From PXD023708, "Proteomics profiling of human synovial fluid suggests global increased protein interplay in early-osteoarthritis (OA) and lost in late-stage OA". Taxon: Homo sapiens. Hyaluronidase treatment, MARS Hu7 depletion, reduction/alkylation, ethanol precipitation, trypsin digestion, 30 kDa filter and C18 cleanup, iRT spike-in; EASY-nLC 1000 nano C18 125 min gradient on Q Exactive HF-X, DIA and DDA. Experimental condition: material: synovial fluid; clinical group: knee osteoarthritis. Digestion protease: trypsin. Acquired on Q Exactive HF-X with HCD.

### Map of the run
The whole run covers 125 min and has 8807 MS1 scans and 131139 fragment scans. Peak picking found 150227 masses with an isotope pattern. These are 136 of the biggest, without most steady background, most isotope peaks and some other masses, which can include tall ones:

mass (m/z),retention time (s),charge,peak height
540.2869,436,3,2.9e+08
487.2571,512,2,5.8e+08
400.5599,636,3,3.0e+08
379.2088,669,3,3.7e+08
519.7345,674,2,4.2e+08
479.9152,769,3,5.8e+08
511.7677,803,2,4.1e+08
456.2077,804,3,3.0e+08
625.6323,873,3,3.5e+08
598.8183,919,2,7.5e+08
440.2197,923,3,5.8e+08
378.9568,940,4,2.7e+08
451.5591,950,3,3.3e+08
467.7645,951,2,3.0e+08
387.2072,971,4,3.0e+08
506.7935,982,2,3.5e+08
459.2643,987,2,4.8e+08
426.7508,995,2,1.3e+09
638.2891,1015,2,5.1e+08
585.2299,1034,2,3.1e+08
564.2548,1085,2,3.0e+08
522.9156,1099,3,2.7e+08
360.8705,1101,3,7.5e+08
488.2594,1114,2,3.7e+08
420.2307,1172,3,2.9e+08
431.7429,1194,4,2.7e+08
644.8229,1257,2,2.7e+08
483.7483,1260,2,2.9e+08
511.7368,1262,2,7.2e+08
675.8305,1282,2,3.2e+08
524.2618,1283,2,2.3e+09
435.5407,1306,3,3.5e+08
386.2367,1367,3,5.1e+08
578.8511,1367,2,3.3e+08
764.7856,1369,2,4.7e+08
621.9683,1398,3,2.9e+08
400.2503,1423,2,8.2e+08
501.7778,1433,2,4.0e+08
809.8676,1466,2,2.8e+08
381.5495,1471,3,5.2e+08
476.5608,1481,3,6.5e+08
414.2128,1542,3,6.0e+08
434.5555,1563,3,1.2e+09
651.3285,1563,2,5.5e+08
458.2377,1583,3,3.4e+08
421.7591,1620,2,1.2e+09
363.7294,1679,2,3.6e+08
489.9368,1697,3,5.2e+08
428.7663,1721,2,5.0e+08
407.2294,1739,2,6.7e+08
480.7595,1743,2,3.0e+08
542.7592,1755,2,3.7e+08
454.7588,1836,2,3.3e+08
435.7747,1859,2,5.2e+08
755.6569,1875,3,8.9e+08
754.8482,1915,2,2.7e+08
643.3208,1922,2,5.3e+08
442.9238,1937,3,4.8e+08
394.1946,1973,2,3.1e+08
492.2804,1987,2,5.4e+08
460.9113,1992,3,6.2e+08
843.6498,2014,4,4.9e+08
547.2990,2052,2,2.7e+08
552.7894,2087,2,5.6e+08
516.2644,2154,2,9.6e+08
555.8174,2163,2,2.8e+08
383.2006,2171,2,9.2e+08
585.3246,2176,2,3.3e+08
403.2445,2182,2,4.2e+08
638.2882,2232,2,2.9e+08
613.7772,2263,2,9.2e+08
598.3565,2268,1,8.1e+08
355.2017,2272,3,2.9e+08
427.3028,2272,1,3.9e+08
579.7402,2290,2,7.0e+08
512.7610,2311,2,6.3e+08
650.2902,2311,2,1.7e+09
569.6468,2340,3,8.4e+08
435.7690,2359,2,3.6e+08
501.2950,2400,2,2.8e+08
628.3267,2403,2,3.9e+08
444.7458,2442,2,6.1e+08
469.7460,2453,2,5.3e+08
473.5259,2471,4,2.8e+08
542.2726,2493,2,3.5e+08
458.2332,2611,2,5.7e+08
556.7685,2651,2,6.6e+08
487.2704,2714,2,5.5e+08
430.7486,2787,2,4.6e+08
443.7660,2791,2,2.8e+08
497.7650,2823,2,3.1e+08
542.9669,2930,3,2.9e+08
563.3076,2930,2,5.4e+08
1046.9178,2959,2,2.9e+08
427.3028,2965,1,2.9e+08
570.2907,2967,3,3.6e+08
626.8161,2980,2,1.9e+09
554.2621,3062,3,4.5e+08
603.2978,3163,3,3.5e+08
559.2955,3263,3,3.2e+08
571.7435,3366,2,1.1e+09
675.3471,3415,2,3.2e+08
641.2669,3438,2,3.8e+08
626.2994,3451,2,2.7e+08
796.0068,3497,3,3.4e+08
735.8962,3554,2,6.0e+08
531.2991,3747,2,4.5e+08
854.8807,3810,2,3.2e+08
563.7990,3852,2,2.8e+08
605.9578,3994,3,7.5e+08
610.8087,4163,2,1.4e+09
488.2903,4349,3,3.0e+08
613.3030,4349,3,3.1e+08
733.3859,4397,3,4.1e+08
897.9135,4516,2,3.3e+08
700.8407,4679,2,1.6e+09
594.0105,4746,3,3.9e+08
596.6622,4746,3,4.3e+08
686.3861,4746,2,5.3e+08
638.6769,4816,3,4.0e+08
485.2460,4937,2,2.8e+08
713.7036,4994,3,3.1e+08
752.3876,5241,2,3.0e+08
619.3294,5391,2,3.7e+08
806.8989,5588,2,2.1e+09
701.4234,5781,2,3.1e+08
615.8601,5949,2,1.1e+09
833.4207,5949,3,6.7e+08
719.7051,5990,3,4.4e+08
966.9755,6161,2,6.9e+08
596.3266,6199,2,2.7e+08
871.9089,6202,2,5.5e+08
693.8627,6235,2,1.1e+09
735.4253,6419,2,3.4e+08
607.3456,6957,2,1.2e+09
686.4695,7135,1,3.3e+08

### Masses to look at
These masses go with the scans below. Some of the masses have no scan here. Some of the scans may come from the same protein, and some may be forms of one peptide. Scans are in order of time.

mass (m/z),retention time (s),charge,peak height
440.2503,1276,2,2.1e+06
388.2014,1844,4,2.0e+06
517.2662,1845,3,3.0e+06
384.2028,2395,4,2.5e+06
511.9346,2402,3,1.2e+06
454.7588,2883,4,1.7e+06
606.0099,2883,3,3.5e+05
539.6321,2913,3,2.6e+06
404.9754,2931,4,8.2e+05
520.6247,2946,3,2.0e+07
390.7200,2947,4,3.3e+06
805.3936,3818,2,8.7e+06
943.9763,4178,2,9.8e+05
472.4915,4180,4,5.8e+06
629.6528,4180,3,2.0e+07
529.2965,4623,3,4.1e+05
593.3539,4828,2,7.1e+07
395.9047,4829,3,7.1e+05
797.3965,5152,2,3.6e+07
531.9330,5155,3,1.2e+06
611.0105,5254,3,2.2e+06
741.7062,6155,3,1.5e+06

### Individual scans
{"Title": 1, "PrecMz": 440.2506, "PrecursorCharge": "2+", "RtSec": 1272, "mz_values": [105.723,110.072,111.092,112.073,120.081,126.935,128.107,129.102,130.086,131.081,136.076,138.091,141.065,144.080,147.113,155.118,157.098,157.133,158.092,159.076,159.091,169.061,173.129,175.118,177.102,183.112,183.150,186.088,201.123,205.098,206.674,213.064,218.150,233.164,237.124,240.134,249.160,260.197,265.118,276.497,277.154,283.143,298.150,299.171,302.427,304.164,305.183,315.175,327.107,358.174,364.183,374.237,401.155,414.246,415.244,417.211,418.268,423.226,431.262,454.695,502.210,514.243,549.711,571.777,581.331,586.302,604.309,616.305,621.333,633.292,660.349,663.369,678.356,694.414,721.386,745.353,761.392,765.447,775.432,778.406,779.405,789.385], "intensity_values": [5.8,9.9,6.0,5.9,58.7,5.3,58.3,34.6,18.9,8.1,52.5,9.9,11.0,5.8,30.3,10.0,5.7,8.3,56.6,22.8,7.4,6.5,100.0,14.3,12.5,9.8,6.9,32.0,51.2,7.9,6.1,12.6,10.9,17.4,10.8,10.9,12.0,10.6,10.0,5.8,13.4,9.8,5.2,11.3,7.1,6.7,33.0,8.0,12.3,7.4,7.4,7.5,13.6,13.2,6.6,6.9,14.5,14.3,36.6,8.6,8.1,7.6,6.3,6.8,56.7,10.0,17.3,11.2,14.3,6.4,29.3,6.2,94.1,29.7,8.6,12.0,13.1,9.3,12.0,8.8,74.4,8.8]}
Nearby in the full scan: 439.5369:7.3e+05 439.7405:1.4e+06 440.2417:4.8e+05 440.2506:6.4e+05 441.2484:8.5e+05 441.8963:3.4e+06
Ions assigned: 129.102 y1-H2O; 130.086 y1-NH3; 136.076 Y immonium; 147.113 y1; 158.092 a2; 169.061 b2-NH3; 186.088 b2; 201.123 y2-NH3; 218.150 y2; 299.171 b3; 305.183 y3; 418.268 y4; 581.331 y5; 694.414 y6; 765.447 y7
Peptide: NAIYLSAK [0.99]
From: Plasma protease C1 inhibitor (SERPING1, P05155)

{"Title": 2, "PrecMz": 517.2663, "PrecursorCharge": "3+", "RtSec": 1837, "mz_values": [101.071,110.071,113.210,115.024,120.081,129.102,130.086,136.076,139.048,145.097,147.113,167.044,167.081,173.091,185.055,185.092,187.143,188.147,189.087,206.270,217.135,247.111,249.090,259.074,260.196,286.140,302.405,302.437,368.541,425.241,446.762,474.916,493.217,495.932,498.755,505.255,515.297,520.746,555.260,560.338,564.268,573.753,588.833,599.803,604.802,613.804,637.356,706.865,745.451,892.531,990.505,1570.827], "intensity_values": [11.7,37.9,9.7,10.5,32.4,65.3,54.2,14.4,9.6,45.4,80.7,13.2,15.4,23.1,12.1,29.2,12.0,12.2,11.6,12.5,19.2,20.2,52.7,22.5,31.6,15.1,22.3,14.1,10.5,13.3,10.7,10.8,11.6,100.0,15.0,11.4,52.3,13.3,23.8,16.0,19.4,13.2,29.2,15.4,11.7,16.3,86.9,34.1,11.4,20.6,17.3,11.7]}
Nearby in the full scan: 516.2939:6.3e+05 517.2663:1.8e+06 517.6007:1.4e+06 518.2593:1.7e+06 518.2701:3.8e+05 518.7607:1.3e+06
Ions assigned: 110.071 H immonium; 120.081 F immonium; 129.102 y1-H2O; 130.086 y1-NH3; 147.113 y1; 249.090 a2; 259.074 b2-H2O; 260.196 y2; 425.241 y10+++; 446.762 y7++; 495.932 p-CH4SO+++; 515.297 y8++; 560.338 y5; 588.833 y9++; 637.356 y10++; 745.451 y6; 892.531 y7
Peptide: M[+15.9949]EPFHFK[+57.0215]NSVIK [0.90]
From: Plasma protease C1 inhibitor (SERPING1, P05155)

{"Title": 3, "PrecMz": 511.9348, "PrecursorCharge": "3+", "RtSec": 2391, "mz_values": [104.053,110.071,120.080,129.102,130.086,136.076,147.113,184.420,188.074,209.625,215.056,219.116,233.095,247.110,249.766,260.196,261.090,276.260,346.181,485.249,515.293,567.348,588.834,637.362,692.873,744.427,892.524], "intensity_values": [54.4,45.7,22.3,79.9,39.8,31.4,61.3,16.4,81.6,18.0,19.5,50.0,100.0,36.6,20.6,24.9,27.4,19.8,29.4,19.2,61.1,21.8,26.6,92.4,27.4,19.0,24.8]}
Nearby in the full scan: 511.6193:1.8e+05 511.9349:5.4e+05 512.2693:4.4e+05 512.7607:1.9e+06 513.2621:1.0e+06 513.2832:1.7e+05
Against scan 2, this peptide measures about 15.99 Da lighter. Shared peaks include scan 2's y1, y2, y7, y8++, y9++ and y10++.
Ions assigned: 104.053 M immonium; 110.071 H immonium; 120.080 F immonium; 129.102 y1-H2O; 130.086 y1-NH3; 147.113 y1; 233.095 a2; 260.196 y2; 261.090 b2; 515.293 y8++; 588.834 y9++; 637.362 y10++; 692.873 y11-H2O++; 892.524 y7
Peptide: MEPFHFK[+57.0215]NSVIK [0.70]
From: Plasma protease C1 inhibitor (SERPING1, P05155), if the peptide is right

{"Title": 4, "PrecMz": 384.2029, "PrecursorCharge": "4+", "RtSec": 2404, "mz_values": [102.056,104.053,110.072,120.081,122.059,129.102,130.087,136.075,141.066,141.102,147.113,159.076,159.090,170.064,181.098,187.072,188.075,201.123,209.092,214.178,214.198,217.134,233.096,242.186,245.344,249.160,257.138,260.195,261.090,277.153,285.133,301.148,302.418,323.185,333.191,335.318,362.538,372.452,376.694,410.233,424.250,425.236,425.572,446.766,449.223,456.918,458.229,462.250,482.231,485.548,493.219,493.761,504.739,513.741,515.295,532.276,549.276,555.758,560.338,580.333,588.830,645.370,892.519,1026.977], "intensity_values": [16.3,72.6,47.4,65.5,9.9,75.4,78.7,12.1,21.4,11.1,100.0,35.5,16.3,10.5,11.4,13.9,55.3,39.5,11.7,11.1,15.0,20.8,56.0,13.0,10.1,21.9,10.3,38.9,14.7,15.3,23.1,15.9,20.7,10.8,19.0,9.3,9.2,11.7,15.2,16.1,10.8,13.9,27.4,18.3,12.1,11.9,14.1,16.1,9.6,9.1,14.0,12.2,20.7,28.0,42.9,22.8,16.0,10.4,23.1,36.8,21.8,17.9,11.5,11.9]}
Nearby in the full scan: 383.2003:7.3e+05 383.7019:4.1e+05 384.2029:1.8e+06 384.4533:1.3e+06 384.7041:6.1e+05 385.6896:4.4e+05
Relative to scan 2, the neutral mass is about 15.99 Da lighter. The peaks in common include that scan's y1, y2, y5, y7, y7++, y8++, y9++ and y10+++.
Ions assigned: 102.056 E immonium; 104.053 M immonium; 110.072 H immonium; 120.081 F immonium; 129.102 y1-H2O; 130.087 y1-NH3; 147.113 y1; 233.096 a2; 242.186 y2-H2O; 249.160 y6+++; 257.138 internal FH-CO; 260.195 y2; 261.090 b2; 285.133 internal FH; 301.148 internal NSV; 333.191 internal FK[+57.0215]; 425.236 y10+++; 446.766 y7++; 515.295 y8++; 560.338 y5; 588.830 y9++; 892.519 y7
Peptide: MEPFHFK[+57.0215]NSVIK [0.85]
From: Plasma protease C1 inhibitor (SERPING1, P05155)

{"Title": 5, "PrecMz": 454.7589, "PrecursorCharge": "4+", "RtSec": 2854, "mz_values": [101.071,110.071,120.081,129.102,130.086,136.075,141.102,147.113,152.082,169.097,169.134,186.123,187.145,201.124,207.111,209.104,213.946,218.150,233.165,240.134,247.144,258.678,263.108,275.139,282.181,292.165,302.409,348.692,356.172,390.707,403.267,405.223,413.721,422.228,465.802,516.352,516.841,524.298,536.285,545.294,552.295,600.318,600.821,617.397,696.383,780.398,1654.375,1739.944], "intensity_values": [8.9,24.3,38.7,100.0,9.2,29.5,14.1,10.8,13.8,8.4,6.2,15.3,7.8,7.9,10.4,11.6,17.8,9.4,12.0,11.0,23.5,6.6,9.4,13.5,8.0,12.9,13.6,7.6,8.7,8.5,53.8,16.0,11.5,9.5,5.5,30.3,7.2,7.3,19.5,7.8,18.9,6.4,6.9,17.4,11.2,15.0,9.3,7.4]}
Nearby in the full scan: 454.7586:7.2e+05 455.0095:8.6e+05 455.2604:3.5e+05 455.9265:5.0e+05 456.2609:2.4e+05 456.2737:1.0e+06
Ions assigned: 101.071 Q immonium; 110.071 H immonium; 120.081 F immonium; 129.102 y1-H2O; 130.086 y1-NH3; 136.075 Y immonium; 147.113 y1; 201.124 y2-NH3; 209.104 internal AH; 218.150 y2; 258.678 y4++; 275.139 b2-NH3; 292.165 b2; 348.692 b6++; 356.172 internal AHF; 403.267 y3; 405.223 internal PVAH; 413.721 b7-NH3++; 422.228 b7++; 516.352 y4; 536.285 b9++; 552.295 internal PVAHF; 600.318 b10++; 600.821 b10++ iso1; 617.397 y5; 696.383 b6
Peptide: KYPVAHFIDQTLK[+57.0215]AK [0.90]
From: Plasma protease C1 inhibitor (SERPING1, P05155)

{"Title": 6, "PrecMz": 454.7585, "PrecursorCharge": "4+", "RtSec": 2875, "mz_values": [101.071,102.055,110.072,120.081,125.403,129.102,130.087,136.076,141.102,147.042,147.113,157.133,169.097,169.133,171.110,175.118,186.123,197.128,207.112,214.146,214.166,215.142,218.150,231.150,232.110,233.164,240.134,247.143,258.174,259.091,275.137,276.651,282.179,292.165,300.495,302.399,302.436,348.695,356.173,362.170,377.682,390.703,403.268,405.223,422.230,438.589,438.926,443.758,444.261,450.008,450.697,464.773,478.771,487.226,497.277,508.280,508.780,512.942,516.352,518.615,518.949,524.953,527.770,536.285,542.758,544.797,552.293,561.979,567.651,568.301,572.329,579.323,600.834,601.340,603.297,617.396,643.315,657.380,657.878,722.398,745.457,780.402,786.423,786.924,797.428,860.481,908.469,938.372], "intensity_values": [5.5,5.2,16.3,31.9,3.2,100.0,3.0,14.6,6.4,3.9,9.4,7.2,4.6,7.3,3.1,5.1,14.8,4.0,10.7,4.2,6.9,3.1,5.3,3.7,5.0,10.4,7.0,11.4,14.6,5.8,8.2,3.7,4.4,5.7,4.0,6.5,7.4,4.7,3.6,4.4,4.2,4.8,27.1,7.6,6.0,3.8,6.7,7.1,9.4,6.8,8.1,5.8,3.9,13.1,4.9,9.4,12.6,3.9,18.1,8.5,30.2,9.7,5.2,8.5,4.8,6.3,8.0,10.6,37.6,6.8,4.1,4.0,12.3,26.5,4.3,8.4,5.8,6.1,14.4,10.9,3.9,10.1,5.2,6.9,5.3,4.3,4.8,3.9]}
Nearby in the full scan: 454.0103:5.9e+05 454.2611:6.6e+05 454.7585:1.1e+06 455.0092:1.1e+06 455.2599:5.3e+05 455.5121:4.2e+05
Same precursor as scan 5 and at about the same time. Shared peaks include that scan's b6++, b7++, b9++, y1, y2, y3, y4 and y5.
Ions assigned: 101.071 Q immonium; 110.072 H immonium; 120.081 F immonium; 129.102 y1-H2O; 130.087 y1-NH3; 136.076 Y immonium; 147.113 y1; 218.150 y2; 275.137 b2-NH3; 292.165 b2; 348.695 b6++; 356.173 internal AHF; 403.268 y3; 405.223 internal PVAH; 422.230 b7++; 478.771 b8++; 516.352 y4; 527.770 b9-NH3++; 536.285 b9++; 552.293 internal PVAHF; 617.396 y5; 745.457 y6; 860.481 y7
Peptide: KYPVAHFIDQTLK[+57.0215]AK [0.90]
From: Plasma protease C1 inhibitor (SERPING1, P05155)

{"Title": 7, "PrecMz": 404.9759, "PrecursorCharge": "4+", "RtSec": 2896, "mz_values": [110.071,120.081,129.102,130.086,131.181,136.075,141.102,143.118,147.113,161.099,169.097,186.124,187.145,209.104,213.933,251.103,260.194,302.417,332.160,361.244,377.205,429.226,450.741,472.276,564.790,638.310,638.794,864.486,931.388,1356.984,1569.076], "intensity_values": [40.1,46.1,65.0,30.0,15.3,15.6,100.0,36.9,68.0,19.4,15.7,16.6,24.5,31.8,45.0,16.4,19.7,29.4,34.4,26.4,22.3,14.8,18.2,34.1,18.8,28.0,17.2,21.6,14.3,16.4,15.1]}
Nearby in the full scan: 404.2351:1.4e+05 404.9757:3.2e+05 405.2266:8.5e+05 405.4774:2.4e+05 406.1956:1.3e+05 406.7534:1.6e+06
Ions assigned: 110.071 H immonium; 120.081 F immonium; 129.102 y1-H2O; 130.086 y1-NH3; 136.075 Y immonium; 147.113 y1; 209.104 internal AH; 260.194 y2; 332.160 b2-NH3; 361.244 y3; 377.205 b6++; 450.741 b7++; 472.276 y4-NH3; 564.790 b9++; 864.486 y7
Peptide: K[+57.0215]YPVAHFIDQTLK [0.50] or [+57.0215]-KYPVAHFIDQTLK [0.25]
These differ only in where the modification sits.
From: Plasma protease C1 inhibitor (SERPING1, P05155), if the peptide is right

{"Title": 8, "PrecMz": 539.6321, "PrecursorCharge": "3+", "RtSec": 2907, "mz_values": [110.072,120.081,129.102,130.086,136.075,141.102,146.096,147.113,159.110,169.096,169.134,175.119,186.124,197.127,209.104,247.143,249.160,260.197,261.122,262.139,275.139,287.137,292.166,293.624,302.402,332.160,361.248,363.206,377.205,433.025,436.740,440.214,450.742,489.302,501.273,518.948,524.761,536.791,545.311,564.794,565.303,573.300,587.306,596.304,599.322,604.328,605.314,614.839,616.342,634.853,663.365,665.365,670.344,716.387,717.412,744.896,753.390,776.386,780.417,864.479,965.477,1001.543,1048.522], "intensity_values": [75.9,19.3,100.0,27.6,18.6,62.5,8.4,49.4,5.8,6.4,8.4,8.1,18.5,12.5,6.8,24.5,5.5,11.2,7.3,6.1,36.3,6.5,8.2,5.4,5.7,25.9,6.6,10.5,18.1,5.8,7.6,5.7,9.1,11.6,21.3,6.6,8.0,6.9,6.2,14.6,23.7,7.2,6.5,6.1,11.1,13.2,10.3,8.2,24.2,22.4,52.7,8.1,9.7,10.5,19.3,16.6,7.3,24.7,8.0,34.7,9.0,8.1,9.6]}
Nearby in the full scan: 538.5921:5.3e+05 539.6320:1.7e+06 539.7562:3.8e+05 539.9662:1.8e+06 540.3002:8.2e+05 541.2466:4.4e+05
Ions assigned: 110.072 H immonium; 120.081 F immonium; 129.102 y1-H2O; 130.086 y1-NH3; 136.075 Y immonium; 147.113 y1; 169.134 internal PV-CO; 197.127 internal PV; 209.104 internal AH; 260.197 y2; 261.122 internal YP; 332.160 b2-NH3; 361.248 y3; 377.205 b6++; 450.742 b7++; 489.302 y4; 501.273 y8++; 536.791 y9++; 545.311 b4; 564.794 b9++; 587.306 y5-NH3; 599.322 b5-NH3; 604.328 y5; 616.342 b5; 634.853 y11++; 670.344 b11-H2O++; 716.387 y12++; 717.412 y6; 864.479 y7; 1001.543 y8
Peptide: K[+57.0215]YPVAHFIDQTLK [0.65] or [+57.0215]-KYPVAHFIDQTLK [0.10]
These differ only in where the modification sits.
From: Plasma protease C1 inhibitor (SERPING1, P05155), if the peptide is right

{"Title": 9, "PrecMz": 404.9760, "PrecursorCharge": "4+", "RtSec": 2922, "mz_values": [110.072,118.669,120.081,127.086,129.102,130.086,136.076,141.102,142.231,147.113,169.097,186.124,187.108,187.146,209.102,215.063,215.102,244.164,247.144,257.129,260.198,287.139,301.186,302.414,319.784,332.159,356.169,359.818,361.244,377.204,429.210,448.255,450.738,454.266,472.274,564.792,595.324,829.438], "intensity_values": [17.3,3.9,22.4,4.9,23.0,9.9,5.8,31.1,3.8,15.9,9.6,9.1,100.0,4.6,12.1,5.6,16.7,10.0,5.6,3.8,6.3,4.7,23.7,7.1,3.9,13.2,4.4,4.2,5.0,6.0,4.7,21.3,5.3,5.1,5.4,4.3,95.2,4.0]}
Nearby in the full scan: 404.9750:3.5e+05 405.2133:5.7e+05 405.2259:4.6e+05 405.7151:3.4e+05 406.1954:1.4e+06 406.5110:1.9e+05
Ions assigned: 110.072 H immonium; 120.081 F immonium; 129.102 y1-H2O; 130.086 y1-NH3; 136.076 Y immonium; 147.113 y1; 260.198 y2; 332.159 b2-NH3; 356.169 internal AHF; 361.244 y3; 377.204 b6++; 429.210 b3-NH3; 450.738 b7++; 472.274 y4-NH3; 564.792 b9++
Peptide: K[+57.0215]YPVAHFIDQTLK [0.45] or [+57.0215]-KYPVAHFIDQTLK [0.30]
These differ only in where the modification sits.
From: Plasma protease C1 inhibitor (SERPING1, P05155), if the peptide is right

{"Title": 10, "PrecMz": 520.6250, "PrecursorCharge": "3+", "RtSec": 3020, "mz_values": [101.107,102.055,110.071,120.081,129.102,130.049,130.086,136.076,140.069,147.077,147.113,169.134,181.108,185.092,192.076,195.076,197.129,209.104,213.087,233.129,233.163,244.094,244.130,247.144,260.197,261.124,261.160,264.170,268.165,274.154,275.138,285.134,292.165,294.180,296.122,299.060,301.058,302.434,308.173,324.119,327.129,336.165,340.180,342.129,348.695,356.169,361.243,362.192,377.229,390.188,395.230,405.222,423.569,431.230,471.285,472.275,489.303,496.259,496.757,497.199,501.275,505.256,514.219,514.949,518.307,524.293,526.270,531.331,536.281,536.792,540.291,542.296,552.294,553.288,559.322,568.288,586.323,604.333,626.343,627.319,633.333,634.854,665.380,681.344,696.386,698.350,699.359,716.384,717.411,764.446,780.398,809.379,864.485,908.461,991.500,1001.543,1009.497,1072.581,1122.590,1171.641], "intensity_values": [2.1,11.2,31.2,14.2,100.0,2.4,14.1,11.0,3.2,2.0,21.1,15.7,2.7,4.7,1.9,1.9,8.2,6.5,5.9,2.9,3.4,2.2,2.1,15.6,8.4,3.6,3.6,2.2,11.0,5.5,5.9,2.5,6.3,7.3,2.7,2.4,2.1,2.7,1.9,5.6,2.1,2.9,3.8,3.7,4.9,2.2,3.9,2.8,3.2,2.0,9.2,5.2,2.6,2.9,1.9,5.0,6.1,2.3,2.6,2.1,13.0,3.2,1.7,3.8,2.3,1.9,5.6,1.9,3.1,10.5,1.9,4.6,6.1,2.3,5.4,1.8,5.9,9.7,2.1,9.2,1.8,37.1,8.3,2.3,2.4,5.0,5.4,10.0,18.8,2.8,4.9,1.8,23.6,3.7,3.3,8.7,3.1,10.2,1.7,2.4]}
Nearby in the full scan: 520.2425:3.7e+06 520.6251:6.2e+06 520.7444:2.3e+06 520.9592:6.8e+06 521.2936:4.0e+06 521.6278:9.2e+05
Against scan 6, the neutral mass is about 256.15 Da lighter. Shared peaks include that scan's b2, b6++, b9++ and y1. Moved by the same mass: that scan's y4 to 260.197 (y2 here), y5 to 361.243 (y3 here), y6 to 489.303 (y4 here), y7 to 604.333 (y5 here).
Ions assigned: 101.107 a1; 110.071 H immonium; 120.081 F immonium; 129.102 y1-H2O; 130.086 y1-NH3; 136.076 Y immonium; 147.113 y1; 169.134 internal PV-CO; 181.108 internal AH-CO; 197.129 internal PV; 209.104 internal AH; 233.129 internal YP-CO; 233.163 internal FI-CO; 244.094 internal DQ; 260.197 y2; 261.124 internal YP; 261.160 internal FI; 264.170 a2; 268.165 internal PVA; 274.154 b2-H2O; 275.138 b2-NH3; 285.134 internal HF; 292.165 b2; 308.173 internal VAH; 340.180 b6-NH3++; 348.695 b6++; 356.169 internal AHF; 361.243 y3; 405.222 internal PVAH; 423.569 y11+++; 431.230 internal YPVA; 471.285 y4-H2O; 472.275 y4-NH3; 489.303 y4; 501.275 y8++; 514.949 p-NH3+++; 531.331 a5; 536.281 b9++; 536.792 y9++; 542.296 b5-NH3; 552.294 internal PVAHF; 559.322 b5; 586.323 y10++; 604.333 y5; 626.343 y11-NH3++; 634.854 y11++; 665.380 internal PVAHFI; 696.386 b6; 716.384 y12++; 717.411 y6; 864.485 y7; 1001.543 y8; 1072.581 y9; 1171.641 y10
Peptide: KYPVAHFIDQTLK [0.99]
From: Plasma protease C1 inhibitor (SERPING1, P05155)

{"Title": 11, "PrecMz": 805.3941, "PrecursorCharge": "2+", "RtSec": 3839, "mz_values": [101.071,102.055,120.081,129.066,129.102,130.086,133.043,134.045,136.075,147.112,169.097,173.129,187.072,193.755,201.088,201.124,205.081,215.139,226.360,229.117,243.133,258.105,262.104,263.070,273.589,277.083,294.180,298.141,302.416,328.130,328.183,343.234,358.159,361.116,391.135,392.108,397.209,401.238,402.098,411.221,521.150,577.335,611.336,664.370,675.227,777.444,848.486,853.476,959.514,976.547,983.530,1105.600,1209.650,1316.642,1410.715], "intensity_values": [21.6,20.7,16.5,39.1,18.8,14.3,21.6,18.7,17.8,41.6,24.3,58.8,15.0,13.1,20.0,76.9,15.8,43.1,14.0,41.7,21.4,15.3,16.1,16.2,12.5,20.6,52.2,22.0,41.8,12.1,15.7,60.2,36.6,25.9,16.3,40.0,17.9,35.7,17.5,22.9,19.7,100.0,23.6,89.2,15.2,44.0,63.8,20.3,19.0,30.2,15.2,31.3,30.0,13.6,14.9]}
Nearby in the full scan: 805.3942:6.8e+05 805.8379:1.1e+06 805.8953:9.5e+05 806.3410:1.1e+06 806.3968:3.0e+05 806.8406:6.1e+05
Ions assigned: 101.071 Q immonium; 102.055 E immonium; 120.081 F immonium; 129.102 y1-H2O; 130.086 y1-NH3; 147.112 y1; 215.139 a2; 243.133 b2; 294.180 y2; 358.159 b3; 521.150 internal EDM[+15.9949]E; 577.335 y5; 664.370 y6; 777.444 y7; 848.486 y8; 959.514 y9-NH3; 976.547 y9; 1105.600 y10
Peptide: LEDM[+15.9949]EQALSPSVFK [0.99]
From: Plasma protease C1 inhibitor (SERPING1, P05155)

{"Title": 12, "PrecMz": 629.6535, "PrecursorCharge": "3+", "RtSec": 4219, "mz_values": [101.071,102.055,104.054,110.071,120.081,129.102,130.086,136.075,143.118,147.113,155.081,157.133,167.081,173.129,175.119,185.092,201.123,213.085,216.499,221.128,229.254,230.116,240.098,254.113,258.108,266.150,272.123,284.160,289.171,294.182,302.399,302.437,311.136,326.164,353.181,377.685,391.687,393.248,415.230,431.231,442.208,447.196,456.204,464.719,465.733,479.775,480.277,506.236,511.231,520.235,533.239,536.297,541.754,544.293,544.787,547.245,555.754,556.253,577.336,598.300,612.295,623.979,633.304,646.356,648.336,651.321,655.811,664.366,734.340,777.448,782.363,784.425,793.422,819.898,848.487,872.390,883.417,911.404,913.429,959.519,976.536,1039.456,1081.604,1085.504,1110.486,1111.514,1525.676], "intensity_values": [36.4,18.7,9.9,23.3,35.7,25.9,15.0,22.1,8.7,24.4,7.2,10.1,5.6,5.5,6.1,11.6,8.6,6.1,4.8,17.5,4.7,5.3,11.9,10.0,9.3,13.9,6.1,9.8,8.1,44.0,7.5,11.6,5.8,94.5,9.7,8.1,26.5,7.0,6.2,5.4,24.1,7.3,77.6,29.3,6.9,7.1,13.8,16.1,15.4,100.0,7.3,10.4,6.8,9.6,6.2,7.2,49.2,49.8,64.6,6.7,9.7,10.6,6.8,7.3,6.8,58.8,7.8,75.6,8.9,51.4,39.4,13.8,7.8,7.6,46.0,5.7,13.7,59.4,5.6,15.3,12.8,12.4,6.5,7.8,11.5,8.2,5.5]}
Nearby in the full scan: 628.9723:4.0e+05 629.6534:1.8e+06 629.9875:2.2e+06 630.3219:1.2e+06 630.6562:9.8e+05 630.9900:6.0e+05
Against scan 11, the neutral mass is about 277.17 Da heavier. Shared peaks include that scan's y1, y2, y5, y6, y7, y8 and y9.
Ions assigned: 101.071 Q immonium; 102.055 E immonium; 104.054 M immonium; 110.071 H immonium; 120.081 F immonium; 129.102 y1-H2O; 130.086 y1-NH3; 147.113 y1; 167.081 internal SP-H2O; 173.129 internal LS-CO; 185.092 internal SP; 201.123 internal LS; 240.098 internal EQ-H2O; 254.113 internal SPS-H2O; 258.108 internal EQ; 266.150 internal PSV-H2O; 272.123 internal SPS; 284.160 internal PSV; 289.171 y5++; 294.182 y2; 326.164 b5++; 391.687 b6++; 393.248 y3; 431.231 internal PSVF; 447.196 b7-H2O++; 456.204 b7++; 479.775 y9-H2O++; 480.277 y4; 511.231 b8-H2O++; 520.235 b8++; 536.297 b4; 544.293 y10-H2O++; 544.787 y10-NH3++; 547.245 b9-NH3++; 555.754 b9++; 556.253 b9++ iso1; 577.336 y5; 612.295 b10++; 623.979 p-NH3+++; 633.304 b5-H2O; 646.356 y6-H2O; 651.321 b5; 655.811 b11++; 664.366 y6; 777.448 y7; 782.363 b6; 848.487 y8; 911.404 b7; 959.519 y9-NH3; 976.536 y9; 1039.456 b8; 1110.486 b9
Peptide: HRLEDMEQALSPSVFK [0.99]
From: Plasma protease C1 inhibitor (SERPING1, P05155)

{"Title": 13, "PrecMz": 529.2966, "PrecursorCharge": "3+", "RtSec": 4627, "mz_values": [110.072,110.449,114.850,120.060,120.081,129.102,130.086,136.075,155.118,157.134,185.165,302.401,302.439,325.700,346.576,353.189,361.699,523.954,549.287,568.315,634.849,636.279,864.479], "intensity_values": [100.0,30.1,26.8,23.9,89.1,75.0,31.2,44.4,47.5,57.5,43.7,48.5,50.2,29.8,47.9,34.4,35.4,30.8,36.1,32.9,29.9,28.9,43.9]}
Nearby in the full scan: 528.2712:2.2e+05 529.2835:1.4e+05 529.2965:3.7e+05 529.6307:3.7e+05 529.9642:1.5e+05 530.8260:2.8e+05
Ions assigned: 110.072 H immonium; 120.081 F immonium; 129.102 y1-H2O; 130.086 y1-NH3; 136.075 Y immonium; 155.118 b1; 353.189 b6-NH3++; 361.699 b6++; 549.287 b9++; 568.315 b5-NH3; 634.849 y11++; 864.479 y7
Peptide: [+26.0157]-KYPVAHFIDQTLK [0.35]
From: Plasma protease C1 inhibitor (SERPING1, P05155), if the peptide is right

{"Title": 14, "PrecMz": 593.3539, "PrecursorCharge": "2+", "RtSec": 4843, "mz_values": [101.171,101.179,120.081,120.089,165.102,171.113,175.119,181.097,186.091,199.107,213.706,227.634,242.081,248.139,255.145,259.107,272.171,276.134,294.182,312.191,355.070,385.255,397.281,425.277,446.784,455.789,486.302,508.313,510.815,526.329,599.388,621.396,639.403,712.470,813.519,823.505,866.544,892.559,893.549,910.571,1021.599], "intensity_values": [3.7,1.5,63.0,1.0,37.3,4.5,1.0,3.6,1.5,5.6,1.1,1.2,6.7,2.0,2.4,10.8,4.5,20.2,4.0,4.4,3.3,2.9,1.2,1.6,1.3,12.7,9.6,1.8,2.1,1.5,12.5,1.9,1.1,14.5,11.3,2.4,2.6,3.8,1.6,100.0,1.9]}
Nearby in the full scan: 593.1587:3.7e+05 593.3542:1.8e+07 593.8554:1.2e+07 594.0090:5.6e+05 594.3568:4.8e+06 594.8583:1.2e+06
Ions assigned: 120.081 F immonium; 171.113 internal PT-CO; 175.119 y1; 181.097 internal PT-H2O; 199.107 internal PT; 248.139 a2; 255.145 y2-NH3; 259.107 b2-NH3; 272.171 y2; 276.134 b2; 294.182 internal PTL-H2O; 312.191 internal PTL; 385.255 y3; 425.277 internal PTLL; 446.784 y8-H2O++; 455.789 y8++; 486.302 y4; 510.815 y9-H2O++; 599.388 y5; 639.403 internal PTLLTL; 712.470 y6; 813.519 y7; 892.559 y8-H2O; 893.549 y8-NH3; 910.571 y8; 1021.599 y9-NH3
Peptide: FQPTLLTLPR [0.99]
From: Plasma protease C1 inhibitor (SERPING1, P05155)

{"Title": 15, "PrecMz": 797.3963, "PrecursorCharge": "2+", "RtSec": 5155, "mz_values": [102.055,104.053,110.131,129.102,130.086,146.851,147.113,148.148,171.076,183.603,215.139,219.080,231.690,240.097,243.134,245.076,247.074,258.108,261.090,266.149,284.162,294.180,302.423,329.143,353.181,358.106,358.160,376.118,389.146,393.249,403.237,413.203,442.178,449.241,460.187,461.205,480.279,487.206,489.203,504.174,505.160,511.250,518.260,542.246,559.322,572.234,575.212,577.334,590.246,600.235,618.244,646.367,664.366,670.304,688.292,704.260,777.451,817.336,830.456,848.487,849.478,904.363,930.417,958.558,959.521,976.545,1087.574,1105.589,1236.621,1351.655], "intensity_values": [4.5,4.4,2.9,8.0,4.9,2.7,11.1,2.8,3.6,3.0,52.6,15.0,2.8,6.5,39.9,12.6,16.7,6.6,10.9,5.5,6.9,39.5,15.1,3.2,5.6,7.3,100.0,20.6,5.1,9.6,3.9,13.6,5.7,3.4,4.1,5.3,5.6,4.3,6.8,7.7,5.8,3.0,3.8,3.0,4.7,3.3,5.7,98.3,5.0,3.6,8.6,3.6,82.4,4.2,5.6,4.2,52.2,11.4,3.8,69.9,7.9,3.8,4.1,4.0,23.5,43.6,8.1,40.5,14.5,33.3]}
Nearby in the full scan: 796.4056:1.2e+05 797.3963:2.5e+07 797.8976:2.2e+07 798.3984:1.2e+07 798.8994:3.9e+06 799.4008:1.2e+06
Against scan 11, the neutral mass is about 16.00 Da lighter. Shared peaks include that scan's y1, y2, y5, y6, y7, y8, y9 and y10.
Ions assigned: 102.055 E immonium; 104.053 M immonium; 129.102 y1-H2O; 130.086 y1-NH3; 147.113 y1; 215.139 a2; 219.080 internal DM-CO; 240.097 internal EQ-H2O; 243.134 b2; 245.076 internal ED; 247.074 internal DM; 258.108 internal EQ; 261.090 internal ME; 266.149 internal PSV-H2O; 284.162 internal PSV; 294.180 y2; 329.143 internal EQA; 358.106 internal EDM-H2O; 358.160 b3; 376.118 internal EDM; 389.146 internal MEQ; 393.249 y3; 460.187 internal MEQA; 461.205 a4; 480.279 y4; 489.203 b4; 504.174 internal DMEQ; 505.160 internal EDME; 559.322 y5-H2O; 577.334 y5; 590.246 a5; 600.235 b5-H2O; 618.244 b5; 664.366 y6; 777.451 y7; 817.336 b7; 848.487 y8; 930.417 b8; 959.521 y9-NH3; 976.545 y9; 1087.574 y10-H2O; 1105.589 y10; 1236.621 y11; 1351.655 y12
Peptide: LEDMEQALSPSVFK [0.99]
From: Plasma protease C1 inhibitor (SERPING1, P05155)

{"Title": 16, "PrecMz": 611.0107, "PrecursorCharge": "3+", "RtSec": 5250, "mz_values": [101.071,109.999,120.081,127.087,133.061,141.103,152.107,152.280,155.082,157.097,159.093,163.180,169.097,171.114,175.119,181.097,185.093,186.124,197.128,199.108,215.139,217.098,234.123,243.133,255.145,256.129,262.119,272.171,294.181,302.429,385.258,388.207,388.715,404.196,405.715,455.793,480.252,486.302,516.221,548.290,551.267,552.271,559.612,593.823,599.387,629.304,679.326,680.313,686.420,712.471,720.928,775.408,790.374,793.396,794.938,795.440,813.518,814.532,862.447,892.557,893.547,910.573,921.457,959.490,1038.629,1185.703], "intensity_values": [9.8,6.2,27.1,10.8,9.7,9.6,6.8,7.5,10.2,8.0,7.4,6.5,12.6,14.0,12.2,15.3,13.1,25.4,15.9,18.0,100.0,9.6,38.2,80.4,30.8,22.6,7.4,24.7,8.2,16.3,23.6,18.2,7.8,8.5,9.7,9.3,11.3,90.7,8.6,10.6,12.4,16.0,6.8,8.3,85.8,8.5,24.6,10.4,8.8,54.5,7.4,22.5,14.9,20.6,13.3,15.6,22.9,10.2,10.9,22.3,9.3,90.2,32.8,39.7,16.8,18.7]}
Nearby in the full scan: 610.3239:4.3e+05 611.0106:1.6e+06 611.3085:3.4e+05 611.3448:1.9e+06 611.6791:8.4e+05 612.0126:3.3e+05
Against scan 14, the neutral mass is about 645.32 Da heavier. Shared peaks include scan 14's y2, y3, y4, y5, y6, y7, y8 and y8++. Moved by the same mass: that scan's b2 to 921.457 (b7 here).
Ions assigned: 101.071 Q immonium; 120.081 F immonium; 171.114 internal PT-CO; 175.119 y1; 181.097 internal PT-H2O; 199.108 internal PT; 215.139 a2; 243.133 b2; 255.145 y2-NH3; 272.171 y2; 385.258 y3; 404.196 internal MSK[+57.0215]; 455.793 y8++; 486.302 y4; 551.267 b9-H2O++; 599.387 y5; 629.304 b5-NH3; 712.471 y6; 720.928 y12-NH3++; 793.396 b6; 794.938 y13++; 795.440 y13++ iso1; 813.518 y7; 892.557 y8-H2O; 893.547 y8-NH3; 910.573 y8; 921.457 b7; 1038.629 y9; 1185.703 y10
Peptide: LEMSK[+57.0215]FQPTLLTLPR [0.70]
From: Plasma protease C1 inhibitor (SERPING1, P05155), if the peptide is right

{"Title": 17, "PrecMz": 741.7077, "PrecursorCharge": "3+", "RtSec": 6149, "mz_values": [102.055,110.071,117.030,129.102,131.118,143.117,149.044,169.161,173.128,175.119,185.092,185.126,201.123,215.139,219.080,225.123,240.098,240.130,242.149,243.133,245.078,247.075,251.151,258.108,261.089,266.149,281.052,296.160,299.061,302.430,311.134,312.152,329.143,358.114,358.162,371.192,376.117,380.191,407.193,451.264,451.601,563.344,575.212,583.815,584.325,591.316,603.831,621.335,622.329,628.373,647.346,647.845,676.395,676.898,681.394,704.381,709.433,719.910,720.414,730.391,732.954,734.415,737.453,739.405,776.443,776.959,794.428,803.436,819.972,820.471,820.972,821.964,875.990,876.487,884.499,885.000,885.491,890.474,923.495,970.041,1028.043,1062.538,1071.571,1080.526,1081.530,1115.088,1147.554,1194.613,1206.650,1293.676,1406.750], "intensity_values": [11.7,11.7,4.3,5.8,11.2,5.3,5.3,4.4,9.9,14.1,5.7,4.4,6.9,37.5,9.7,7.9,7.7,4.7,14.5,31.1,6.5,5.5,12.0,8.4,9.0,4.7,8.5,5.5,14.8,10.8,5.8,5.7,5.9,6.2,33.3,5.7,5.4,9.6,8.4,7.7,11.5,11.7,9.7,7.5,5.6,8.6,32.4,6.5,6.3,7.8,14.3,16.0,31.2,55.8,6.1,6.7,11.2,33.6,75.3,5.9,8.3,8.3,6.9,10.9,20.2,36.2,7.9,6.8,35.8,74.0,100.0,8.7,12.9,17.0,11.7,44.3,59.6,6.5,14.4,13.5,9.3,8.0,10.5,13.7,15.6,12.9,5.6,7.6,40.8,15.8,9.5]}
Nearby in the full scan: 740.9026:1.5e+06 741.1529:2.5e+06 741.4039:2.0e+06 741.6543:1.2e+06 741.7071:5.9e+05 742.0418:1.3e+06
Against scan 15, this peptide measures about 629.32 Da heavier. Shared peaks include that scan's b2 and b3. Shifted by that mass: that scan's y1 to 776.443 (y6 here), y2 to 923.495 (y7 here), y5 to 1206.650 (y10 here), y6 to 1293.676 (y11 here), y7 to 1406.750 (y12 here).
Ions assigned: 102.055 E immonium; 129.102 y1-H2O; 215.139 a2; 225.123 b2-H2O; 243.133 b2; 296.160 y5++; 311.134 internal EQA-H2O; 329.143 internal EQA; 358.162 b3; 371.192 internal SPSV; 376.117 internal EDM; 407.193 y3; 591.316 y5; 603.831 y10++; 647.346 y11++; 647.845 y11++ iso1; 730.391 y13-H2O++; 739.405 y13++; 776.443 y6; 794.428 y14-H2O++; 803.436 y14++; 923.495 y7; 1206.650 y10; 1293.676 y11; 1406.750 y12
Peptide: LEDMEQALSPSVFK[+57.0215]AIMEK [0.90]
From: Plasma protease C1 inhibitor (SERPING1, P05155)

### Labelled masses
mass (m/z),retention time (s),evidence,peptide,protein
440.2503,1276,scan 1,NAIYLSAK,SERPING1
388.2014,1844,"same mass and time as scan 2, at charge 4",M[+15.9949]EPFHFK[+57.0215]NSVIK,SERPING1
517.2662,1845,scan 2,M[+15.9949]EPFHFK[+57.0215]NSVIK,SERPING1
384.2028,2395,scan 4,MEPFHFK[+57.0215]NSVIK,SERPING1
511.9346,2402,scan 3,MEPFHFK[+57.0215]NSVIK (uncertain),"SERPING1, if the peptide is right"
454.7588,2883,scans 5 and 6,KYPVAHFIDQTLK[+57.0215]AK,SERPING1
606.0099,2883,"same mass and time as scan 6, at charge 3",KYPVAHFIDQTLK[+57.0215]AK,SERPING1
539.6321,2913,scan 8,K[+57.0215]YPVAHFIDQTLK (uncertain),"SERPING1, if the peptide is right"
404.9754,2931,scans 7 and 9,K[+57.0215]YPVAHFIDQTLK (uncertain),"SERPING1, if the peptide is right"
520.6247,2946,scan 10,KYPVAHFIDQTLK,SERPING1
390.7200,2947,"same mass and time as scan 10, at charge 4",KYPVAHFIDQTLK,SERPING1
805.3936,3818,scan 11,LEDM[+15.9949]EQALSPSVFK,SERPING1
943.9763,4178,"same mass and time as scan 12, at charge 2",HRLEDMEQALSPSVFK,SERPING1
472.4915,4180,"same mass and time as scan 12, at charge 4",HRLEDMEQALSPSVFK,SERPING1
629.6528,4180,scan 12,HRLEDMEQALSPSVFK,SERPING1
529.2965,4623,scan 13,[+26.0157]-KYPVAHFIDQTLK (only a guess),"SERPING1, if the peptide is right"
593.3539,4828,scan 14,FQPTLLTLPR,SERPING1
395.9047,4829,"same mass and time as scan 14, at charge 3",FQPTLLTLPR,SERPING1
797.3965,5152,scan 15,LEDMEQALSPSVFK,SERPING1
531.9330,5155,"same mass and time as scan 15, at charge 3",LEDMEQALSPSVFK,SERPING1
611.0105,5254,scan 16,LEMSK[+57.0215]FQPTLLTLPR (uncertain),"SERPING1, if the peptide is right"
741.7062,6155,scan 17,LEDMEQALSPSVFK[+57.0215]AIMEK,SERPING1

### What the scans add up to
- Scans 1, 2, 4, 5, 6, 10, 11, 12, 14, 15 and 17: 8 peptides of Plasma protease C1 inhibitor (SERPING1, P05155). These scans cover residues 291-298, 310-321, 329-343, 365-385 and 391-400 of its 500 residues. Scans 3, 7, 8, 9, 13 and 16 may belong here too.